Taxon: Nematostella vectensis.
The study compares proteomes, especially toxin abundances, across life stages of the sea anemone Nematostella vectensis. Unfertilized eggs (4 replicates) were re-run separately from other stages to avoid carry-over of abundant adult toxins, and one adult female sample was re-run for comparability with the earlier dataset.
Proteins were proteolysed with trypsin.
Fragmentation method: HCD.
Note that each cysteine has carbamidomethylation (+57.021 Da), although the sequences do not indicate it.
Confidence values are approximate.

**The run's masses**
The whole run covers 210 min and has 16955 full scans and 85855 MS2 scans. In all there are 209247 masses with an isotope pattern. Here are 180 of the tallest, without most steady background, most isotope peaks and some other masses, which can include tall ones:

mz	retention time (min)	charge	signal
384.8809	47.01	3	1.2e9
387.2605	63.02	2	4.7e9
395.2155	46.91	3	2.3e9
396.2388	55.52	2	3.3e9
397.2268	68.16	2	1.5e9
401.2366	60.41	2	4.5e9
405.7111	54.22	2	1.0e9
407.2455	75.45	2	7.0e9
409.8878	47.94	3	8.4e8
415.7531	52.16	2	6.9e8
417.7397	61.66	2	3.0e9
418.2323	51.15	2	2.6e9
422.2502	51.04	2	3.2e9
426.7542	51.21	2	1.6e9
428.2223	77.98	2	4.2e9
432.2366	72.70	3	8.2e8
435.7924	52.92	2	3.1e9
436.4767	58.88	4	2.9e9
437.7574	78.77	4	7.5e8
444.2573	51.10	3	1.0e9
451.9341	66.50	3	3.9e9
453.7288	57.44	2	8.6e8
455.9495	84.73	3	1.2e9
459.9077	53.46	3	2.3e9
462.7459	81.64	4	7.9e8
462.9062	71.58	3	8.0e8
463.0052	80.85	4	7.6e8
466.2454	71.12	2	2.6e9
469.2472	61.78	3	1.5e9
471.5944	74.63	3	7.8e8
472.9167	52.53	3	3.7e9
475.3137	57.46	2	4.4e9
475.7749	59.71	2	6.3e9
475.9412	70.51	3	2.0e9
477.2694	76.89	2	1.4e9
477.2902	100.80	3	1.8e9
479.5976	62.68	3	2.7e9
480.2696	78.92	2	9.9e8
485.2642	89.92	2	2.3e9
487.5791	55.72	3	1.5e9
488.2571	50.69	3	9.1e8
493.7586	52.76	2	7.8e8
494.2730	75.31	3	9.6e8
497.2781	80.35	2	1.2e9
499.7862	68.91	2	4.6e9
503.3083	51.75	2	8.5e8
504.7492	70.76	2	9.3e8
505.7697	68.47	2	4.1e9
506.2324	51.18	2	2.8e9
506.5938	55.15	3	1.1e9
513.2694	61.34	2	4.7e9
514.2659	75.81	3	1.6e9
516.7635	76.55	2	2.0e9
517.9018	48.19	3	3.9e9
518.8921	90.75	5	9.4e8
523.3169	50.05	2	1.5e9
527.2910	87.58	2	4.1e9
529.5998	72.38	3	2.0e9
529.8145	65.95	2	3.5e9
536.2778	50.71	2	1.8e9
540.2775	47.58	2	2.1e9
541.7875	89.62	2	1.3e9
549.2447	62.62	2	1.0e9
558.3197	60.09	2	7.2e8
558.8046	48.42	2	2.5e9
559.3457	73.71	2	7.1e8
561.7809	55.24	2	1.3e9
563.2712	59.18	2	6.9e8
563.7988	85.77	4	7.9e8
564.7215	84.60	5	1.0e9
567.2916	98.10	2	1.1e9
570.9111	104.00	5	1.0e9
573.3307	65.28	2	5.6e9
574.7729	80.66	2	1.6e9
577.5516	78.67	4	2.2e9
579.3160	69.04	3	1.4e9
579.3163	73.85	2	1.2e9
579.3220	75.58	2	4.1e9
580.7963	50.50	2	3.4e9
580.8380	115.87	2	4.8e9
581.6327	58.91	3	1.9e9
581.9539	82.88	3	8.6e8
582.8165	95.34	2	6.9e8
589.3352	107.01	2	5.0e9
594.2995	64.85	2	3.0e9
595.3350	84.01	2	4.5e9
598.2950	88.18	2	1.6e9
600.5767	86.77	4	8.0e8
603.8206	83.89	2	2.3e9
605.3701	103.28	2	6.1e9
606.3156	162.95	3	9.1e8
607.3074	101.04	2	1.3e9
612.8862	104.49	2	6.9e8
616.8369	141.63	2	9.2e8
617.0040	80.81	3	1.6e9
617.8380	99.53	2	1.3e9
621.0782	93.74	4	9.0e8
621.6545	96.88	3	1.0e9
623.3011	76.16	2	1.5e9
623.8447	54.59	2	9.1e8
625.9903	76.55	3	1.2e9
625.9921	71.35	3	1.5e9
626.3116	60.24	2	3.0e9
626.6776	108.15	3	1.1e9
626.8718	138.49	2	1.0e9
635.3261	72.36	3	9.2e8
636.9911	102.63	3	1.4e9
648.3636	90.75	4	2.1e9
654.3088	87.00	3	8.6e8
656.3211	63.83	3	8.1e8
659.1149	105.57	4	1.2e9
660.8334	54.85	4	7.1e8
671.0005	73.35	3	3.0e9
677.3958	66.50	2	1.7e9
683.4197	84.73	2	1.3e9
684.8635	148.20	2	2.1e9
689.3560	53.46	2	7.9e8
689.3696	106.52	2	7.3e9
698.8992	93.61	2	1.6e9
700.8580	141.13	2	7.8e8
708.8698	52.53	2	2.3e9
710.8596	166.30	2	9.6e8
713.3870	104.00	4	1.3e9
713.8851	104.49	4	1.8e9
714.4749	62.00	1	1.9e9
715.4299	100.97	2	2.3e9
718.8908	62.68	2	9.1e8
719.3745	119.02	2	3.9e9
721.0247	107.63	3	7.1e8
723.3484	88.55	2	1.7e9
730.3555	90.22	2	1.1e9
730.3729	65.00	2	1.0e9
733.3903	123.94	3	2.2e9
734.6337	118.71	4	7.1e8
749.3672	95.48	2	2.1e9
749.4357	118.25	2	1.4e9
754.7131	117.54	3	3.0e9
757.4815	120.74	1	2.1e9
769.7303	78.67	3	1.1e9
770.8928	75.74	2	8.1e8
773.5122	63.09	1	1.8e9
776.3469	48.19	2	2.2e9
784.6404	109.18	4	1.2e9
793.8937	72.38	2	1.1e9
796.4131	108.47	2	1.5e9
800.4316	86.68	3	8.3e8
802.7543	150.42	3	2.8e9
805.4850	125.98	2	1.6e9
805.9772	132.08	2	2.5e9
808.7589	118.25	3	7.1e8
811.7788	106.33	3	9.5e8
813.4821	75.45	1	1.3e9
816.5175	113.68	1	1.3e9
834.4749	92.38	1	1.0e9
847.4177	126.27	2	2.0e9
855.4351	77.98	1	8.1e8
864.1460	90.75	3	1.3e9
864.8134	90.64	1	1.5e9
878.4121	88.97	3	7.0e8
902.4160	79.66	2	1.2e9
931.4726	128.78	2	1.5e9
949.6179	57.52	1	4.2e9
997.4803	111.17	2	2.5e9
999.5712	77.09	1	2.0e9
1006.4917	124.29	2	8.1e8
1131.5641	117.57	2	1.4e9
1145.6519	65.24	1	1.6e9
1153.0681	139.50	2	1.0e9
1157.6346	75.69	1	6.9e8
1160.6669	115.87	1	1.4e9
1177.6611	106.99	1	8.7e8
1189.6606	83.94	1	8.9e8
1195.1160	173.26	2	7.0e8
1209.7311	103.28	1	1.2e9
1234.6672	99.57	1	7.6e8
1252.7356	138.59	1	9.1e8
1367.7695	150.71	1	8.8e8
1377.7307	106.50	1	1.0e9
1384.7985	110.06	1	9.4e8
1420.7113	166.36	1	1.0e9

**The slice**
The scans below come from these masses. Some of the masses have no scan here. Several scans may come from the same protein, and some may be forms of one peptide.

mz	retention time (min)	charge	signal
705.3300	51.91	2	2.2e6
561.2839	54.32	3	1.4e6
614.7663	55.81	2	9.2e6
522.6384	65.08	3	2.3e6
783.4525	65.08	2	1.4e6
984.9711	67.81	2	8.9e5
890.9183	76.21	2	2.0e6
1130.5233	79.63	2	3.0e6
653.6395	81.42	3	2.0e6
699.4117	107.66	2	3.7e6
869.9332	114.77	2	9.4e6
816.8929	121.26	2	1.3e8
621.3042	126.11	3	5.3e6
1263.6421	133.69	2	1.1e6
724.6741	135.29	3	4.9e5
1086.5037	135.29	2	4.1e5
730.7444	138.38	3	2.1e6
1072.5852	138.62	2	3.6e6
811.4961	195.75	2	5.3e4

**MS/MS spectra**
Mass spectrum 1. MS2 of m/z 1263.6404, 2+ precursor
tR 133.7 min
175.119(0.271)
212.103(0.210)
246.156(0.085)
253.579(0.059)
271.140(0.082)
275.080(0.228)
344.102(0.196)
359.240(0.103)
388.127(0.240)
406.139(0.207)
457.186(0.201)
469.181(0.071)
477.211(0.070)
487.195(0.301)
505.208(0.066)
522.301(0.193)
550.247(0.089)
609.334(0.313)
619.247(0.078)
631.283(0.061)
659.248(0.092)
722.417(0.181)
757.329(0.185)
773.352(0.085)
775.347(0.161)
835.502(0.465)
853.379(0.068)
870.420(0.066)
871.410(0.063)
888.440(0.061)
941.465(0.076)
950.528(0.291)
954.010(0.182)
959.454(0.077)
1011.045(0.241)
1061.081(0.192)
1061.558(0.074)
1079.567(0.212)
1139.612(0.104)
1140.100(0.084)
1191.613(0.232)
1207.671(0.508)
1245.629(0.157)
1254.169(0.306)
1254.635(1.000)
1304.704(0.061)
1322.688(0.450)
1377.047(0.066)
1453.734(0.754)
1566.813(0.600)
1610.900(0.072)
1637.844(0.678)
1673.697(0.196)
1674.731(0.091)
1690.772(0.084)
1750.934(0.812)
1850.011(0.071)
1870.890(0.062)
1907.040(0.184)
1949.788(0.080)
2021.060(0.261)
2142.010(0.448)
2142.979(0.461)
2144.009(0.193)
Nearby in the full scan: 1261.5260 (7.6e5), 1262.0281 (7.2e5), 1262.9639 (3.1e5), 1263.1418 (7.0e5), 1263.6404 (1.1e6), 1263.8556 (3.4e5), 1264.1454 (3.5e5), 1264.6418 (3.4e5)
Assigned peaks: 175.119: y1, 246.156: y2, 359.240: y3, 522.301: y4, 609.334: y5, 722.417: y6, 835.502: y7, 950.528: y8, 1079.567: y9, 1207.671: y10, 1322.688: y11, 1453.734: y12, 1566.813: y13, 1637.844: y14, 1750.934: y15, 1850.011: y16, 1907.040: y17, 954.010: y17++, 2021.060: y18, 1011.045: y18++, 1139.612: y21++, 406.139: b4, 505.208: b5, 619.247: b6, 775.347: b8, 888.440: b9, 959.454: b10, 1690.772: b16, 1061.558: y9-H2O, 1304.704: y11-H2O, 388.127: b4-H2O, 487.195: b5-H2O, 659.248: b7-NH3, 757.329: b8-H2O, 870.420: b9-H2O, 871.410: b9-NH3, 941.465: b10-H2O, 477.211: a5, 1254.635: precursor-NH3++, 271.140: int VNG
Match: CSGTVNGVLALMDKEDLLSYIAR picked at isotope +1 (confidence 0.99)

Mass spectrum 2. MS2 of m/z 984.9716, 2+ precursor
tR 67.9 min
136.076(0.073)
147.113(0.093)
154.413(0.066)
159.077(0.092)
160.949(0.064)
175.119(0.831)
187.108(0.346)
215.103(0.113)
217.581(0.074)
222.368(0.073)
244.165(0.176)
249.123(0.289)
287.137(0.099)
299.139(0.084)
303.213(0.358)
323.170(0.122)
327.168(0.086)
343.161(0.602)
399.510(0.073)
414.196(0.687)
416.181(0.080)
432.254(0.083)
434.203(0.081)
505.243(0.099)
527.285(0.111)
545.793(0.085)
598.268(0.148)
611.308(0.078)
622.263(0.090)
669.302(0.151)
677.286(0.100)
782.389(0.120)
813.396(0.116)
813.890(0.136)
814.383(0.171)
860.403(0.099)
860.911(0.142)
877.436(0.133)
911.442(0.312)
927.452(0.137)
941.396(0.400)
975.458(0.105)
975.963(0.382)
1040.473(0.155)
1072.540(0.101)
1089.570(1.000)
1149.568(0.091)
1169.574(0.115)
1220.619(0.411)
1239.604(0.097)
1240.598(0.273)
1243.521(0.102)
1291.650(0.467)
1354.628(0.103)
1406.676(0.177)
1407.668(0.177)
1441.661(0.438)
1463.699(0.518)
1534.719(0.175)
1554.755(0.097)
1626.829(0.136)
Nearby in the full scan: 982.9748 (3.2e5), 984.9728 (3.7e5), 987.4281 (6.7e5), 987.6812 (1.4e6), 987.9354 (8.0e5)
Assigned peaks: none
Match: not identified

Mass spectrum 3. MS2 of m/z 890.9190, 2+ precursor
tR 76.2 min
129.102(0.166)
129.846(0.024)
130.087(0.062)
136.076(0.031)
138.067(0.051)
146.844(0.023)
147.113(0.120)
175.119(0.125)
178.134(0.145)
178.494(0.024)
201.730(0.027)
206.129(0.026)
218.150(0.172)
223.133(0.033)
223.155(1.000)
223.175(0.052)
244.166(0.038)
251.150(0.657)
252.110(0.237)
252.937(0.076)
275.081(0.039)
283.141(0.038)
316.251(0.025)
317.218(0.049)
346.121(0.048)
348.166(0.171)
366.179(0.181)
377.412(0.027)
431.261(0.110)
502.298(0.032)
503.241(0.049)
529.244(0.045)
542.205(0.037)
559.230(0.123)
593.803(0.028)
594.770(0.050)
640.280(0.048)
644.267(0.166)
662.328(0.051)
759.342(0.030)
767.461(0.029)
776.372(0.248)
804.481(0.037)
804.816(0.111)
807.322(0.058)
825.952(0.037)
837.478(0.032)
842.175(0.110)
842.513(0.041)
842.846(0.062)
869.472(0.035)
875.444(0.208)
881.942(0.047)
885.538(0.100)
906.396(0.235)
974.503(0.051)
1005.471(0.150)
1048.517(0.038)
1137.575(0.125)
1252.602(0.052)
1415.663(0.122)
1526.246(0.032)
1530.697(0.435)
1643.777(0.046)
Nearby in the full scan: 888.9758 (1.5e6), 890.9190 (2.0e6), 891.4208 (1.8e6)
Assigned peaks: 147.113: y1, 218.150: y2, 317.218: y3, 431.261: y4, 502.298: y5, 662.328: y6, 776.372: y7, 875.444: y8, 974.503: y9, 1137.575: y10, 1252.602: y11, 1415.663: y12, 1530.697: y13, 1643.777: y14, 251.150: b2, 366.179: b3, 529.244: b4, 644.267: b5, 807.322: b6, 906.396: b7, 1005.471: b8, 503.241: b8++, 640.280: b10++, 129.102: y1-H2O, 130.087: y1-NH3, 759.342: y7-NH3, 348.166: b3-H2O, 223.155: a2, 275.081: int NC, 346.121: int NCA, 136.076: imm(Y)
Match: HIDYDYVVNCANVAK (confidence 0.99)

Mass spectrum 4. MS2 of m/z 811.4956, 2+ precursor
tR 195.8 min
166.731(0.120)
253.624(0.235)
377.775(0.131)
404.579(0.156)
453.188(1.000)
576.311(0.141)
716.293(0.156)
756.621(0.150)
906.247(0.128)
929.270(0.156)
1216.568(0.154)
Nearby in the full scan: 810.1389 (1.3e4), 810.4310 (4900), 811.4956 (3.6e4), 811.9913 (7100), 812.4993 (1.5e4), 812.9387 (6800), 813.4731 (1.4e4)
Assigned peaks: none
Match: none found

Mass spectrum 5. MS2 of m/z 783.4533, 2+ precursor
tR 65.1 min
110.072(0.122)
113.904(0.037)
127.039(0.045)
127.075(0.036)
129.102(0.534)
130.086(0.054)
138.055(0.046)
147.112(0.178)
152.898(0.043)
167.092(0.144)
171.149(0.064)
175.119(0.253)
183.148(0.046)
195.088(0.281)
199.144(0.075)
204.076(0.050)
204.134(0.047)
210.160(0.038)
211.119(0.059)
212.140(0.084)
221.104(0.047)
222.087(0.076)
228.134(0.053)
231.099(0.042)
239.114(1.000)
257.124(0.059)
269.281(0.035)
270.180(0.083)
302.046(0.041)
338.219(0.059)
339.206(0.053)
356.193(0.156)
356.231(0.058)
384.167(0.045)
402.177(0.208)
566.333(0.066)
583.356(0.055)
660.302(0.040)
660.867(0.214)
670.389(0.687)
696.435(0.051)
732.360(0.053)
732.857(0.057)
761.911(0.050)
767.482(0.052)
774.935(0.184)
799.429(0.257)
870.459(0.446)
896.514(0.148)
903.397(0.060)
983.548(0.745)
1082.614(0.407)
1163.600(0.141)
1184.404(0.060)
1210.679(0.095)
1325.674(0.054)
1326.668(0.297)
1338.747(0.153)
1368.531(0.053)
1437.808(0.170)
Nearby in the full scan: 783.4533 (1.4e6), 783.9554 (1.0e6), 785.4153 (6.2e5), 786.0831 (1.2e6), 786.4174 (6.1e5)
Assigned peaks: 175.119: y1, 670.389: y6, 799.429: y7, 870.459: y8, 983.548: y9, 1082.614: y10, 1210.679: y11, 1338.747: y12, 1437.808: y13, 356.231: b3, 583.356: b5, 696.435: b6, 767.482: b7, 896.514: b8, 660.867: y12-H2O++, 210.160: b2-H2O, 338.219: b3-H2O, 339.206: b3-NH3, 566.333: b5-NH3, 774.935: precursor-NH3++, 228.134: int VQ, 257.124: int QQ, 270.180: int GVL, 356.193: int VQQ
Match: KVQQVLAEPGVLER (confidence 0.99)

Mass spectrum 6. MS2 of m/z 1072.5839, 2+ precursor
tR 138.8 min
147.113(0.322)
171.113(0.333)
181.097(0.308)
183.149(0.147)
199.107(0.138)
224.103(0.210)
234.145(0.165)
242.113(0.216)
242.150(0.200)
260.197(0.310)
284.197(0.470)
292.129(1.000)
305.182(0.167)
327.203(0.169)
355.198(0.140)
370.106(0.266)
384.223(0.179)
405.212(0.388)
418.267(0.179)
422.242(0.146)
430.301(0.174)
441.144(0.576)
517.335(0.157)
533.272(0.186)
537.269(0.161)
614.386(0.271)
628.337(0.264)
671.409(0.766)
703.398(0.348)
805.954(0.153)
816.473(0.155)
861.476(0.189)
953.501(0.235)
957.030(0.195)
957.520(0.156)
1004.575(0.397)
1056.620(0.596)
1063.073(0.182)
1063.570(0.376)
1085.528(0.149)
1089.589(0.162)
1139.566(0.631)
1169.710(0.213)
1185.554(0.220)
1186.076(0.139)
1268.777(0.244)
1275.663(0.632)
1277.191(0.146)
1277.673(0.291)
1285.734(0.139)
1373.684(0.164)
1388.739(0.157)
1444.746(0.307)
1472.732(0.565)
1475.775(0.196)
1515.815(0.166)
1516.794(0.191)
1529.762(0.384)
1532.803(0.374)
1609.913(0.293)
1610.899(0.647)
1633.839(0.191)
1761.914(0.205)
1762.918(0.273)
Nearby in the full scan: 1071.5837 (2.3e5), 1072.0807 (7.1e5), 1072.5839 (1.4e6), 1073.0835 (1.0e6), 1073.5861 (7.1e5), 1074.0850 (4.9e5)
Assigned peaks: 147.113: y1, 234.145: y2, 305.182: y3, 418.267: y4, 517.335: y5, 703.398: y7, 816.473: y8, 1089.589: y10, 1275.663: y12, 1388.739: y13, 1475.775: y14, 1532.803: y15, 1633.839: y16, 1761.914: y18, 171.113: b2, 284.197: b3, 1063.570: precursor-H2O++, 1762.918: y18 M+1
Match: AVLVGATGSIGECLLGEVLASK (confidence 0.99)

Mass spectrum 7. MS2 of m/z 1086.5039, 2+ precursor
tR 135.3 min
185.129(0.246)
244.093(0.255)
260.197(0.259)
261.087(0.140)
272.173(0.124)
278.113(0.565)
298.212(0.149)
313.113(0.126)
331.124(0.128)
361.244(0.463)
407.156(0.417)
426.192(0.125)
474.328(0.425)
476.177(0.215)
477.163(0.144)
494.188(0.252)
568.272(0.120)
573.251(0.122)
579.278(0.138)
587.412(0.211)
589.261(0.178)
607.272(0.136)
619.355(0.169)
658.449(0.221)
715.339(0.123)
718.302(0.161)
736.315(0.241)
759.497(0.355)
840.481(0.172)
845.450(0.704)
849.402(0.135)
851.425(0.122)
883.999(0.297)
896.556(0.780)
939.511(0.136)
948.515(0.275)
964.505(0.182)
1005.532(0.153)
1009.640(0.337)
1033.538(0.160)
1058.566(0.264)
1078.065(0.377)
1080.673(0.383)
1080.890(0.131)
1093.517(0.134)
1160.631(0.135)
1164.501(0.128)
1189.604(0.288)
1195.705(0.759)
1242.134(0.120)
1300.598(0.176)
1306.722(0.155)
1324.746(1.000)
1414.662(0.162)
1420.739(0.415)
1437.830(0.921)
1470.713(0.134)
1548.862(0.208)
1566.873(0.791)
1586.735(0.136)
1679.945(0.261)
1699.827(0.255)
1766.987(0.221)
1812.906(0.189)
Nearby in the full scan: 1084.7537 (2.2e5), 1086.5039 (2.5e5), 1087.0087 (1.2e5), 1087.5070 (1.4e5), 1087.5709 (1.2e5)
Assigned peaks: 568.272: y5, 715.339: y6, 1300.598: y11, 1470.713: y13, 185.129: b2, 1586.735: b15-H2O
Match: ALEGMAEGLAQAWEFYGSNK (confidence 0.90)

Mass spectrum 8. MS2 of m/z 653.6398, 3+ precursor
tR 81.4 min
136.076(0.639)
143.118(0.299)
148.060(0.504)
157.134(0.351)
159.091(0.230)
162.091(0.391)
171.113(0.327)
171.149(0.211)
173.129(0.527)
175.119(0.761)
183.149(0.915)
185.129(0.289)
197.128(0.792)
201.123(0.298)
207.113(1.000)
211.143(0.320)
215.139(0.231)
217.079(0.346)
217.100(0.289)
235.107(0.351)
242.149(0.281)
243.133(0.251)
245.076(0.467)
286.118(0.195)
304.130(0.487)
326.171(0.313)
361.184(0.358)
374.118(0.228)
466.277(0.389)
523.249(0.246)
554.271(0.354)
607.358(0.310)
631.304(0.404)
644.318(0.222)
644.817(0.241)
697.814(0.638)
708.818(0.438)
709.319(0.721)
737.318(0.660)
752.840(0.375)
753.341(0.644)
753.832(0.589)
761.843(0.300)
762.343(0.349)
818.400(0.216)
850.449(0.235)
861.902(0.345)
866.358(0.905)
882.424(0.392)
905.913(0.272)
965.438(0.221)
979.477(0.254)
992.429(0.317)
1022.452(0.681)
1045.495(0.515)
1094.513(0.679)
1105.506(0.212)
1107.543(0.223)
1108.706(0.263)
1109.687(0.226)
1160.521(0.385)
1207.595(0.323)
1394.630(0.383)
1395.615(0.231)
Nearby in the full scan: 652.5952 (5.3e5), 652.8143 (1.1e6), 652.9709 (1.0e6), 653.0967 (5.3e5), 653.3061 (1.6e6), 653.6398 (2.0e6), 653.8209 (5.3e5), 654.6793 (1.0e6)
Assigned peaks: 175.119: y1, 136.076: imm(Y)
Match: AQASSYLQENGVQNYMR (confidence 0.60); other (confidence 0.40)

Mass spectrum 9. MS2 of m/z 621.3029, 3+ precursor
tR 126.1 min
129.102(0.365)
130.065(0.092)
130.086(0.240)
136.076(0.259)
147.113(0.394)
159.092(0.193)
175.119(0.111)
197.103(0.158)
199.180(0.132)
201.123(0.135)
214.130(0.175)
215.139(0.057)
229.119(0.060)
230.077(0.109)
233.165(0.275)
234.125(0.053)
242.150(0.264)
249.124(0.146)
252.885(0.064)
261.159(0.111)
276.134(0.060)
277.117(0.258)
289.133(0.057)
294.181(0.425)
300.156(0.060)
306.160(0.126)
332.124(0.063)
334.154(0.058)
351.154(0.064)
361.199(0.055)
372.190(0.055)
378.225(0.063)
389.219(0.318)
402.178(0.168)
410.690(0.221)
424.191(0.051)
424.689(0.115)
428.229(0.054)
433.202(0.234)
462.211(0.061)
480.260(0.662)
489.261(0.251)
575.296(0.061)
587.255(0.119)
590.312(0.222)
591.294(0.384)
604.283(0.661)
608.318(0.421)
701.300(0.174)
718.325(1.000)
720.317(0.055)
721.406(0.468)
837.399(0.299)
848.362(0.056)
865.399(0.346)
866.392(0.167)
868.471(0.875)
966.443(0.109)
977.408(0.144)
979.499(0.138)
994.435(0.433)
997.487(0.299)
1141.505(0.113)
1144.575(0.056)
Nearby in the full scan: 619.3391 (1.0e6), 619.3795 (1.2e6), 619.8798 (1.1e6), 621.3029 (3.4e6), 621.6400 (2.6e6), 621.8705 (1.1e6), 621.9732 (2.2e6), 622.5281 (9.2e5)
Assigned peaks: 147.113: y1, 294.181: y2, 480.260: y3, 608.318: y4, 721.406: y5, 868.471: y6, 1144.575: y8, 214.130: b2, 361.199: b3, 489.261: b4, 604.283: b5, 718.325: b6, 865.399: b7, 433.202: b7++, 994.435: b8, 1141.505: b9, 129.102: y1-H2O, 130.086: y1-NH3, 590.312: y4-H2O, 591.294: y4-NH3, 979.499: y7-H2O, 197.103: b2-NH3, 587.255: b5-NH3, 701.300: b6-NH3, 351.154: b6-NH3++, 848.362: b7-NH3, 424.191: b7-H2O++, 424.689: b7-NH3++, 977.408: b8-NH3, 837.399: a7, 966.443: a8, 230.077: int DN, 233.165: int FL-CO, 242.150: int LQ, 249.124: int FE-CO, 261.159: int FL, 276.134: int FQ, 277.117: int FE, 306.160: int WF-CO, 334.154: int WF, 389.219: int FLQ, 428.229: int LQW, 462.211: int QWF, 575.296: int FLQW, 159.092: imm(W)
Match: GRFQDNFEFLQWFK (confidence 0.99)

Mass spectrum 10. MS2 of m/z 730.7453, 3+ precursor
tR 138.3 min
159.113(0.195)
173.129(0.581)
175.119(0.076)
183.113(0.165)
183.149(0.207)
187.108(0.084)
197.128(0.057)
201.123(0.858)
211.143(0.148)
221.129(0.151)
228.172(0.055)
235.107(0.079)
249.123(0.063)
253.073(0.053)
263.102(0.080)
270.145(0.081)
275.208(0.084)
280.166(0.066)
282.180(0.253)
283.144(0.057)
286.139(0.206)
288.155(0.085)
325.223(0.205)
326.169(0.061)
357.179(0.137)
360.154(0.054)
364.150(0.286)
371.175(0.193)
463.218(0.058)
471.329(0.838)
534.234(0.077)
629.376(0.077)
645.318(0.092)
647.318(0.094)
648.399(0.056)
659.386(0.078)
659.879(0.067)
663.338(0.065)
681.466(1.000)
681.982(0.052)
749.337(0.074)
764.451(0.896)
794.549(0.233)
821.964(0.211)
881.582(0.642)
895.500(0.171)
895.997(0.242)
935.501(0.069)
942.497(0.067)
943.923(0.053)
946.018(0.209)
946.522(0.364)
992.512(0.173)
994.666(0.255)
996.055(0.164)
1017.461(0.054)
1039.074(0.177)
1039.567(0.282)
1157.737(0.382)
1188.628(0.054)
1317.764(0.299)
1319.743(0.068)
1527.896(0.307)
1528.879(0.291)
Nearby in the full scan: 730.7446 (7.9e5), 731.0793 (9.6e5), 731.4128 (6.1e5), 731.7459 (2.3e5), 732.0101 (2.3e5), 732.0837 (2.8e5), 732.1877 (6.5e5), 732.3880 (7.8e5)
Assigned peaks: 275.208: y2, 471.329: y4, 681.466: y6, 794.549: y7, 881.582: y8, 994.666: y9, 1157.737: y10, 1317.764: y11, 659.386: y11++, 1527.896: y13, 764.451: y13++, 821.964: y14++, 895.500: y15++, 946.018: y16++, 1039.074: y18++, 201.123: b2, 663.338: b6, 183.113: b2-H2O, 282.180: b3-H2O, 645.318: b6-H2O, 173.129: a2, 159.113: int SV-CO, 183.149: int PL-CO, 187.108: int SV, 197.128: int PV, 211.143: int PL, 221.129: int TF-CO, 228.172: int VK, 235.107: int FD-CO, 249.123: int TF, 263.102: int FD, 270.145: int SVT-H2O, 288.155: int SVT, 325.223: int PVK, 326.169: int DPL, 360.154: int FDP, 364.150: int TFD, 371.175: int PLC, 463.218: int VTFD, 647.318: int PLCYL, 895.997: y15++ M+1, 946.522: y16++ M+1, 1039.567: y18++ M+1
Match: ISVTFDPLCYLSLPLPVKK (confidence 0.99)

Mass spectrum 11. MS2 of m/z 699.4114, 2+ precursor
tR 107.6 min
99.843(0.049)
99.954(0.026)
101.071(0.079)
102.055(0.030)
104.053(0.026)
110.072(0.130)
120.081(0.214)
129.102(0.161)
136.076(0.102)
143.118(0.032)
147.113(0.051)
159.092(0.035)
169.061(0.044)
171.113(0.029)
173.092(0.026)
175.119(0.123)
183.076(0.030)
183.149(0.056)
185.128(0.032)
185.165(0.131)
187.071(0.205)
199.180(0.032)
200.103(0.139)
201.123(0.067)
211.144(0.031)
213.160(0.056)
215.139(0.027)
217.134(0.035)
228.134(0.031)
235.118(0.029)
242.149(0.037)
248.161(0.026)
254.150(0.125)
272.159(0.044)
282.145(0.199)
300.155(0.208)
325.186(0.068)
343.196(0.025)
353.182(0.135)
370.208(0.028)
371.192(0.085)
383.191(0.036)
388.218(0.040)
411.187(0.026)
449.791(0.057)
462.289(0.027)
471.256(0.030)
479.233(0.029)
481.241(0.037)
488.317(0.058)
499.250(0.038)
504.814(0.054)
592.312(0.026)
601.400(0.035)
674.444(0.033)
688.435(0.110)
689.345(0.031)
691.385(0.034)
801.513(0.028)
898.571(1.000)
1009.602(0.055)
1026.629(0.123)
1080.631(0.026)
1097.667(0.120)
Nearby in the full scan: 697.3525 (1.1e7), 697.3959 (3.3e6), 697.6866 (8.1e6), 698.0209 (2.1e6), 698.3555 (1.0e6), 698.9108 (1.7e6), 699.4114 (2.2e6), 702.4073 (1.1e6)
Assigned peaks: 175.119: y1, 488.317: y4, 601.400: y5, 688.435: y6, 801.513: y7, 898.571: y8, 449.791: y8++, 1026.629: y9, 1097.667: y10, 187.071: b2, 300.155: b3, 371.192: b4, 499.250: b5, 1009.602: y9-NH3, 504.814: y9-H2O++, 1080.631: y10-NH3, 169.061: b2-H2O, 282.145: b3-H2O, 353.182: b4-H2O, 481.241: b5-H2O, 102.055: a1, 272.159: a3, 343.196: a4, 471.256: a5, 143.118: int GI-CO, 171.113: int GI, 183.149: int PI-CO, 185.128: int IA, 200.103: int AQ, 201.123: int IS, 211.144: int PI, 242.149: int GIA, 370.208: int GIAQ, 101.071: imm(Q)
Match: EGIAQPISLSLLR picked at isotope +1 (confidence 0.99)

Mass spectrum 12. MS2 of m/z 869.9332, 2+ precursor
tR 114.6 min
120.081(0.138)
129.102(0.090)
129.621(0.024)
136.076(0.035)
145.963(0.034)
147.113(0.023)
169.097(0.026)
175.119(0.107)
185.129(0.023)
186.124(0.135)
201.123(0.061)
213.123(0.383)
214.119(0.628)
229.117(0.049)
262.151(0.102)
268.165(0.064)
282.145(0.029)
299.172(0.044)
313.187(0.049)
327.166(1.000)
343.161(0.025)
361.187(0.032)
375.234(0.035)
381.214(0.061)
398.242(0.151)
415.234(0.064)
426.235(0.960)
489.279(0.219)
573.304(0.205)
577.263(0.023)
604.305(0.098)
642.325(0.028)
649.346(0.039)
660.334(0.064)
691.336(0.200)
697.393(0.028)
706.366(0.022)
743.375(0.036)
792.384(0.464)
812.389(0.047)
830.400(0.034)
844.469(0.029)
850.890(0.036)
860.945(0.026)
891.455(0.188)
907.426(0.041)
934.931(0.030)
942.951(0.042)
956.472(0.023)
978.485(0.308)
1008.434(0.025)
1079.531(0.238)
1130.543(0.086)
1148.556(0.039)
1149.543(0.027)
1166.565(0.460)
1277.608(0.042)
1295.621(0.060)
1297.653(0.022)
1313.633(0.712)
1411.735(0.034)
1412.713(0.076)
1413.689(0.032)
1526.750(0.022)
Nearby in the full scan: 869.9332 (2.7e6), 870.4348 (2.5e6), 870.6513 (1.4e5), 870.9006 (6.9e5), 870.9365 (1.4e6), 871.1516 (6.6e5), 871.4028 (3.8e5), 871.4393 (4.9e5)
Assigned peaks: 175.119: y1, 262.151: y2, 375.234: y3, 489.279: y4, 604.305: y5, 691.336: y6, 792.384: y7, 891.455: y8, 978.485: y9, 1079.531: y10, 1166.565: y11, 1313.633: y12, 1412.713: y13, 1526.750: y14, 213.123: b2, 327.166: b3, 426.235: b4, 573.304: b5, 660.334: b6, 1148.556: y11-H2O, 1149.543: y11-NH3, 1295.621: y12-H2O, 642.325: b6-H2O, 743.375: b7-H2O, 830.400: b8-H2O, 185.129: a2, 299.172: a3, 398.242: a4, 186.124: int VN-CO, 201.123: int VT, 214.119: int VN, 313.187: int VNV, 343.161: int DNL, 361.187: int NVF, 120.081: imm(F)
Match: (+42.01)-AVNVFSTSVTSDNLSR (confidence 0.99)

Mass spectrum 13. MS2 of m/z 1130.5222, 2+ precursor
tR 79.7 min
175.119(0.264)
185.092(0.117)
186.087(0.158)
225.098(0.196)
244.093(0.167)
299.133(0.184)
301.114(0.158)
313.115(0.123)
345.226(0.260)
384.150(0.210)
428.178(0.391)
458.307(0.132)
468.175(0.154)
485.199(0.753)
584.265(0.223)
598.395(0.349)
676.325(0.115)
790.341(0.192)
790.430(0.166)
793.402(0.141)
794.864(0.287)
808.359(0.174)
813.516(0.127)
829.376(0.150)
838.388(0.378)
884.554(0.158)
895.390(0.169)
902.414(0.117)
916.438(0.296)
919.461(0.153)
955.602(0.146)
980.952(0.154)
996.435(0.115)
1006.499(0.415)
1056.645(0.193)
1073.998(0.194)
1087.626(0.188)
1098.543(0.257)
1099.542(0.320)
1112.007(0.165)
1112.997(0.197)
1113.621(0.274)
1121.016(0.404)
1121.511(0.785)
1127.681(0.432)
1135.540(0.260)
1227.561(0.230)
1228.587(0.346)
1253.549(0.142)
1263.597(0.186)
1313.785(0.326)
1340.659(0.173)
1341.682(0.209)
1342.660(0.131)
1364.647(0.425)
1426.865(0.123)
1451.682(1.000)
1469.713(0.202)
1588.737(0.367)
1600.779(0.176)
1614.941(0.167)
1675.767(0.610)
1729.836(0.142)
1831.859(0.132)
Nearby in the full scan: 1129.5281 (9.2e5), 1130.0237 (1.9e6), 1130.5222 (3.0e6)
Assigned peaks: 175.119: y1, 345.226: y3, 458.307: y4, 790.430: y7, 919.461: y8, 1006.499: y9, 1135.540: y10, 1263.597: y11, 1364.647: y12, 1451.682: y13, 1588.737: y14, 794.864: y14++, 1675.767: y15, 838.388: y15++, 1831.859: y17, 916.438: y17++, 980.952: y18++, 186.087: b2, 829.376: y15-H2O++, 1121.511: precursor-H2O++, 225.098: int SH, 244.093: int NE, 301.114: int NEG
Match: (+43.01)-AANEGVSHSTQESESNMLGLR (confidence 0.55); other (confidence 0.45)

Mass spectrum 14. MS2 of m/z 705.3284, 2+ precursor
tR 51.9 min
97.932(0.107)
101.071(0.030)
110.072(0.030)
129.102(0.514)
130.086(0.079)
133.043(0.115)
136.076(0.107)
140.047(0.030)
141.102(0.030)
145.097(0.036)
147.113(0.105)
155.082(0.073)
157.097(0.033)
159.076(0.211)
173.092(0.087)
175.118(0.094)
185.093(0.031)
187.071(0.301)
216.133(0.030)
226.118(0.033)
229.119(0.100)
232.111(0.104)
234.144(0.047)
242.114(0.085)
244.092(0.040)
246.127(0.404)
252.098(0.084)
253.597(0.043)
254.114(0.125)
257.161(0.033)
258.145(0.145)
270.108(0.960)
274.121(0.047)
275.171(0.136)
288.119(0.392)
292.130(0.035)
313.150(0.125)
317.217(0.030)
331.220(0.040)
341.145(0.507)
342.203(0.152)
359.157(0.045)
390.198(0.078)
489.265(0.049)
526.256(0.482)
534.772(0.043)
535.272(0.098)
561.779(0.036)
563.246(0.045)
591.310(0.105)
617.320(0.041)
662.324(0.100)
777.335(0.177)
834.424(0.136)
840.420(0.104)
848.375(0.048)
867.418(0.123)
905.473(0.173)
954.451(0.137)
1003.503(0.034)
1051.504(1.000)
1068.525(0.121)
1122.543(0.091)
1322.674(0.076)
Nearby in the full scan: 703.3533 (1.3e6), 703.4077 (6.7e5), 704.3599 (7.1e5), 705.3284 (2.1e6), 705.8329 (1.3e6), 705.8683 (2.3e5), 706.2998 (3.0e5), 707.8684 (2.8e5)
Assigned peaks: 147.113: y1, 275.171: y2, 390.198: y3, 489.265: y4, 617.320: y5, 867.418: y7, 954.451: y8, 1051.504: y9, 526.256: y9++, 1122.543: y10, 561.779: y10++, 187.071: b2, 288.119: b3, 359.157: b4, 129.102: y1-H2O, 130.086: y1-NH3, 257.161: y2-H2O, 258.145: y2-NH3, 270.108: b3-H2O, 341.145: b4-H2O, 159.076: a2, 145.097: int AT-CO, 155.082: int AT-H2O, 157.097: int PS-CO, 173.092: int AT, 185.093: int PS, 244.092: int DQ, 292.130: int YQ, 563.246: int PSSYQ, 101.071: imm(Q), 136.076: imm(Y)
Match: DATAPSSYQVDQK (confidence 0.99)

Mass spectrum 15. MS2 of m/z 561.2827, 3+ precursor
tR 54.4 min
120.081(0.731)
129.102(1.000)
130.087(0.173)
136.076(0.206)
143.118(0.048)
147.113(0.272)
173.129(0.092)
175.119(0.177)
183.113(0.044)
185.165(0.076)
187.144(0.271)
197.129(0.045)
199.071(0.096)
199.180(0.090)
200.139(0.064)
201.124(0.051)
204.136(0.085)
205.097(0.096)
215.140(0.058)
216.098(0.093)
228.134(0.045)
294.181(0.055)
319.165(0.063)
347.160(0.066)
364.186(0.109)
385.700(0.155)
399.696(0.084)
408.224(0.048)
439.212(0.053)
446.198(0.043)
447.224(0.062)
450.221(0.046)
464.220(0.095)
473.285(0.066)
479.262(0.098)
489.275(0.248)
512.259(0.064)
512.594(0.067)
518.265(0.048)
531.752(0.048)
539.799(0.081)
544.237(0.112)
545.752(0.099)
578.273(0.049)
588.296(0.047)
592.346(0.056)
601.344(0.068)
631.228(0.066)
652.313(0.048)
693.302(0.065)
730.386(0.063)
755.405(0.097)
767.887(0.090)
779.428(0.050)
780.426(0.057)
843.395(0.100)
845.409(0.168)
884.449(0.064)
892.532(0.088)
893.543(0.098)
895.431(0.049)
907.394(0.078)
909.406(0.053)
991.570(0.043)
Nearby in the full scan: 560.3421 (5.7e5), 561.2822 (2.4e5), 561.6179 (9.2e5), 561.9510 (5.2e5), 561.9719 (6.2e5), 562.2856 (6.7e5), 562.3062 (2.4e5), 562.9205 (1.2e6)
Assigned peaks: 147.113: y1, 294.181: y2, 408.224: y3, 479.262: y4, 592.346: y5, 755.405: y6, 884.449: y7, 767.887: y13++, 512.259: y13+++, 205.097: b2, 399.696: b7++, 464.220: b8++, 545.752: b9++, 129.102: y1-H2O, 130.087: y1-NH3, 120.081: imm(F), 136.076: imm(Y), 512.594: y13+++ M+1
Match: FGAKQEHEYIANFK (confidence 0.99)

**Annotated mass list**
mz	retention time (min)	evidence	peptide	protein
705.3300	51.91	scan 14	DATAPSSYQVDQK	Protein HTATIP2 (A7SF50)
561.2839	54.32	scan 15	FGAKQEHEYIANFK	Microtubule-associated protein RP/EB family member 1 (A7RFB4)
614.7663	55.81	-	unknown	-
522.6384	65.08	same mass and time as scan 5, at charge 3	KVQQVLAEPGVLER	Glutathione synthetase (A7STC4)
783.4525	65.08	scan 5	KVQQVLAEPGVLER	Glutathione synthetase (A7STC4)
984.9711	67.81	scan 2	unknown	-
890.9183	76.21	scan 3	HIDYDYVVNCANVAK	Protein HTATIP2 (A7SF50)
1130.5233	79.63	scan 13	(+43.01)-AANEGVSHSTQESESNMLGLR (uncertain)	Protein HTATIP2 (A7SF50), if the peptide is right
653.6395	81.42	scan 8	AQASSYLQENGVQNYMR (uncertain)	Cullin-5 (A7SC24), if the peptide is right
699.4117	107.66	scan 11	EGIAQPISLSLLR picked at isotope +1	Glutathione synthetase (A7STC4)
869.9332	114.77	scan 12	(+42.01)-AVNVFSTSVTSDNLSR	Microtubule-associated protein RP/EB family member 1 (A7RFB4)
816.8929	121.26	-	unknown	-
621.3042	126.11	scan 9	GRFQDNFEFLQWFK	Microtubule-associated protein RP/EB family member 1 (A7RFB4)
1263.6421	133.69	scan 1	CSGTVNGVLALMDKEDLLSYIAR picked at isotope +1	26S proteasome non-ATPase regulatory subunit 5 (A7SP09)
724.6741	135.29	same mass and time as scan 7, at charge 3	ALEGMAEGLAQAWEFYGSNK	Glutathione synthetase (A7STC4)
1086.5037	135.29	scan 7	ALEGMAEGLAQAWEFYGSNK	Glutathione synthetase (A7STC4)
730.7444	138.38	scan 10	ISVTFDPLCYLSLPLPVKK	ubiquitinyl hydrolase 1 (A7RVV5)
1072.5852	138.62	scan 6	AVLVGATGSIGECLLGEVLASK	Protein HTATIP2 (A7SF50)
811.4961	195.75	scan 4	unknown	-

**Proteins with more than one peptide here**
- Scans 3, 6 and 14: 3 peptides of Protein HTATIP2 (NEMVEDRAFT_v1g244837, A7SF50). These scans cover residues 23-44, 56-68 and 120-134 of its 248 residues. Scan 13 may belong here too.
- Scans 5, 7 and 11: 3 peptides of Glutathione synthetase (NEMVEDRAFT_v1g130991, A7STC4). These scans cover residues 112-124, 191-210 and 316-329 of its 362 residues.
- Scans 9, 12 and 15: 3 peptides of Microtubule-associated protein RP/EB family member 1 (NEMVEDRAFT_v1g196354, A7RFB4). These scans cover residues 2-17, 63-76 and 99-112 of its 211 residues.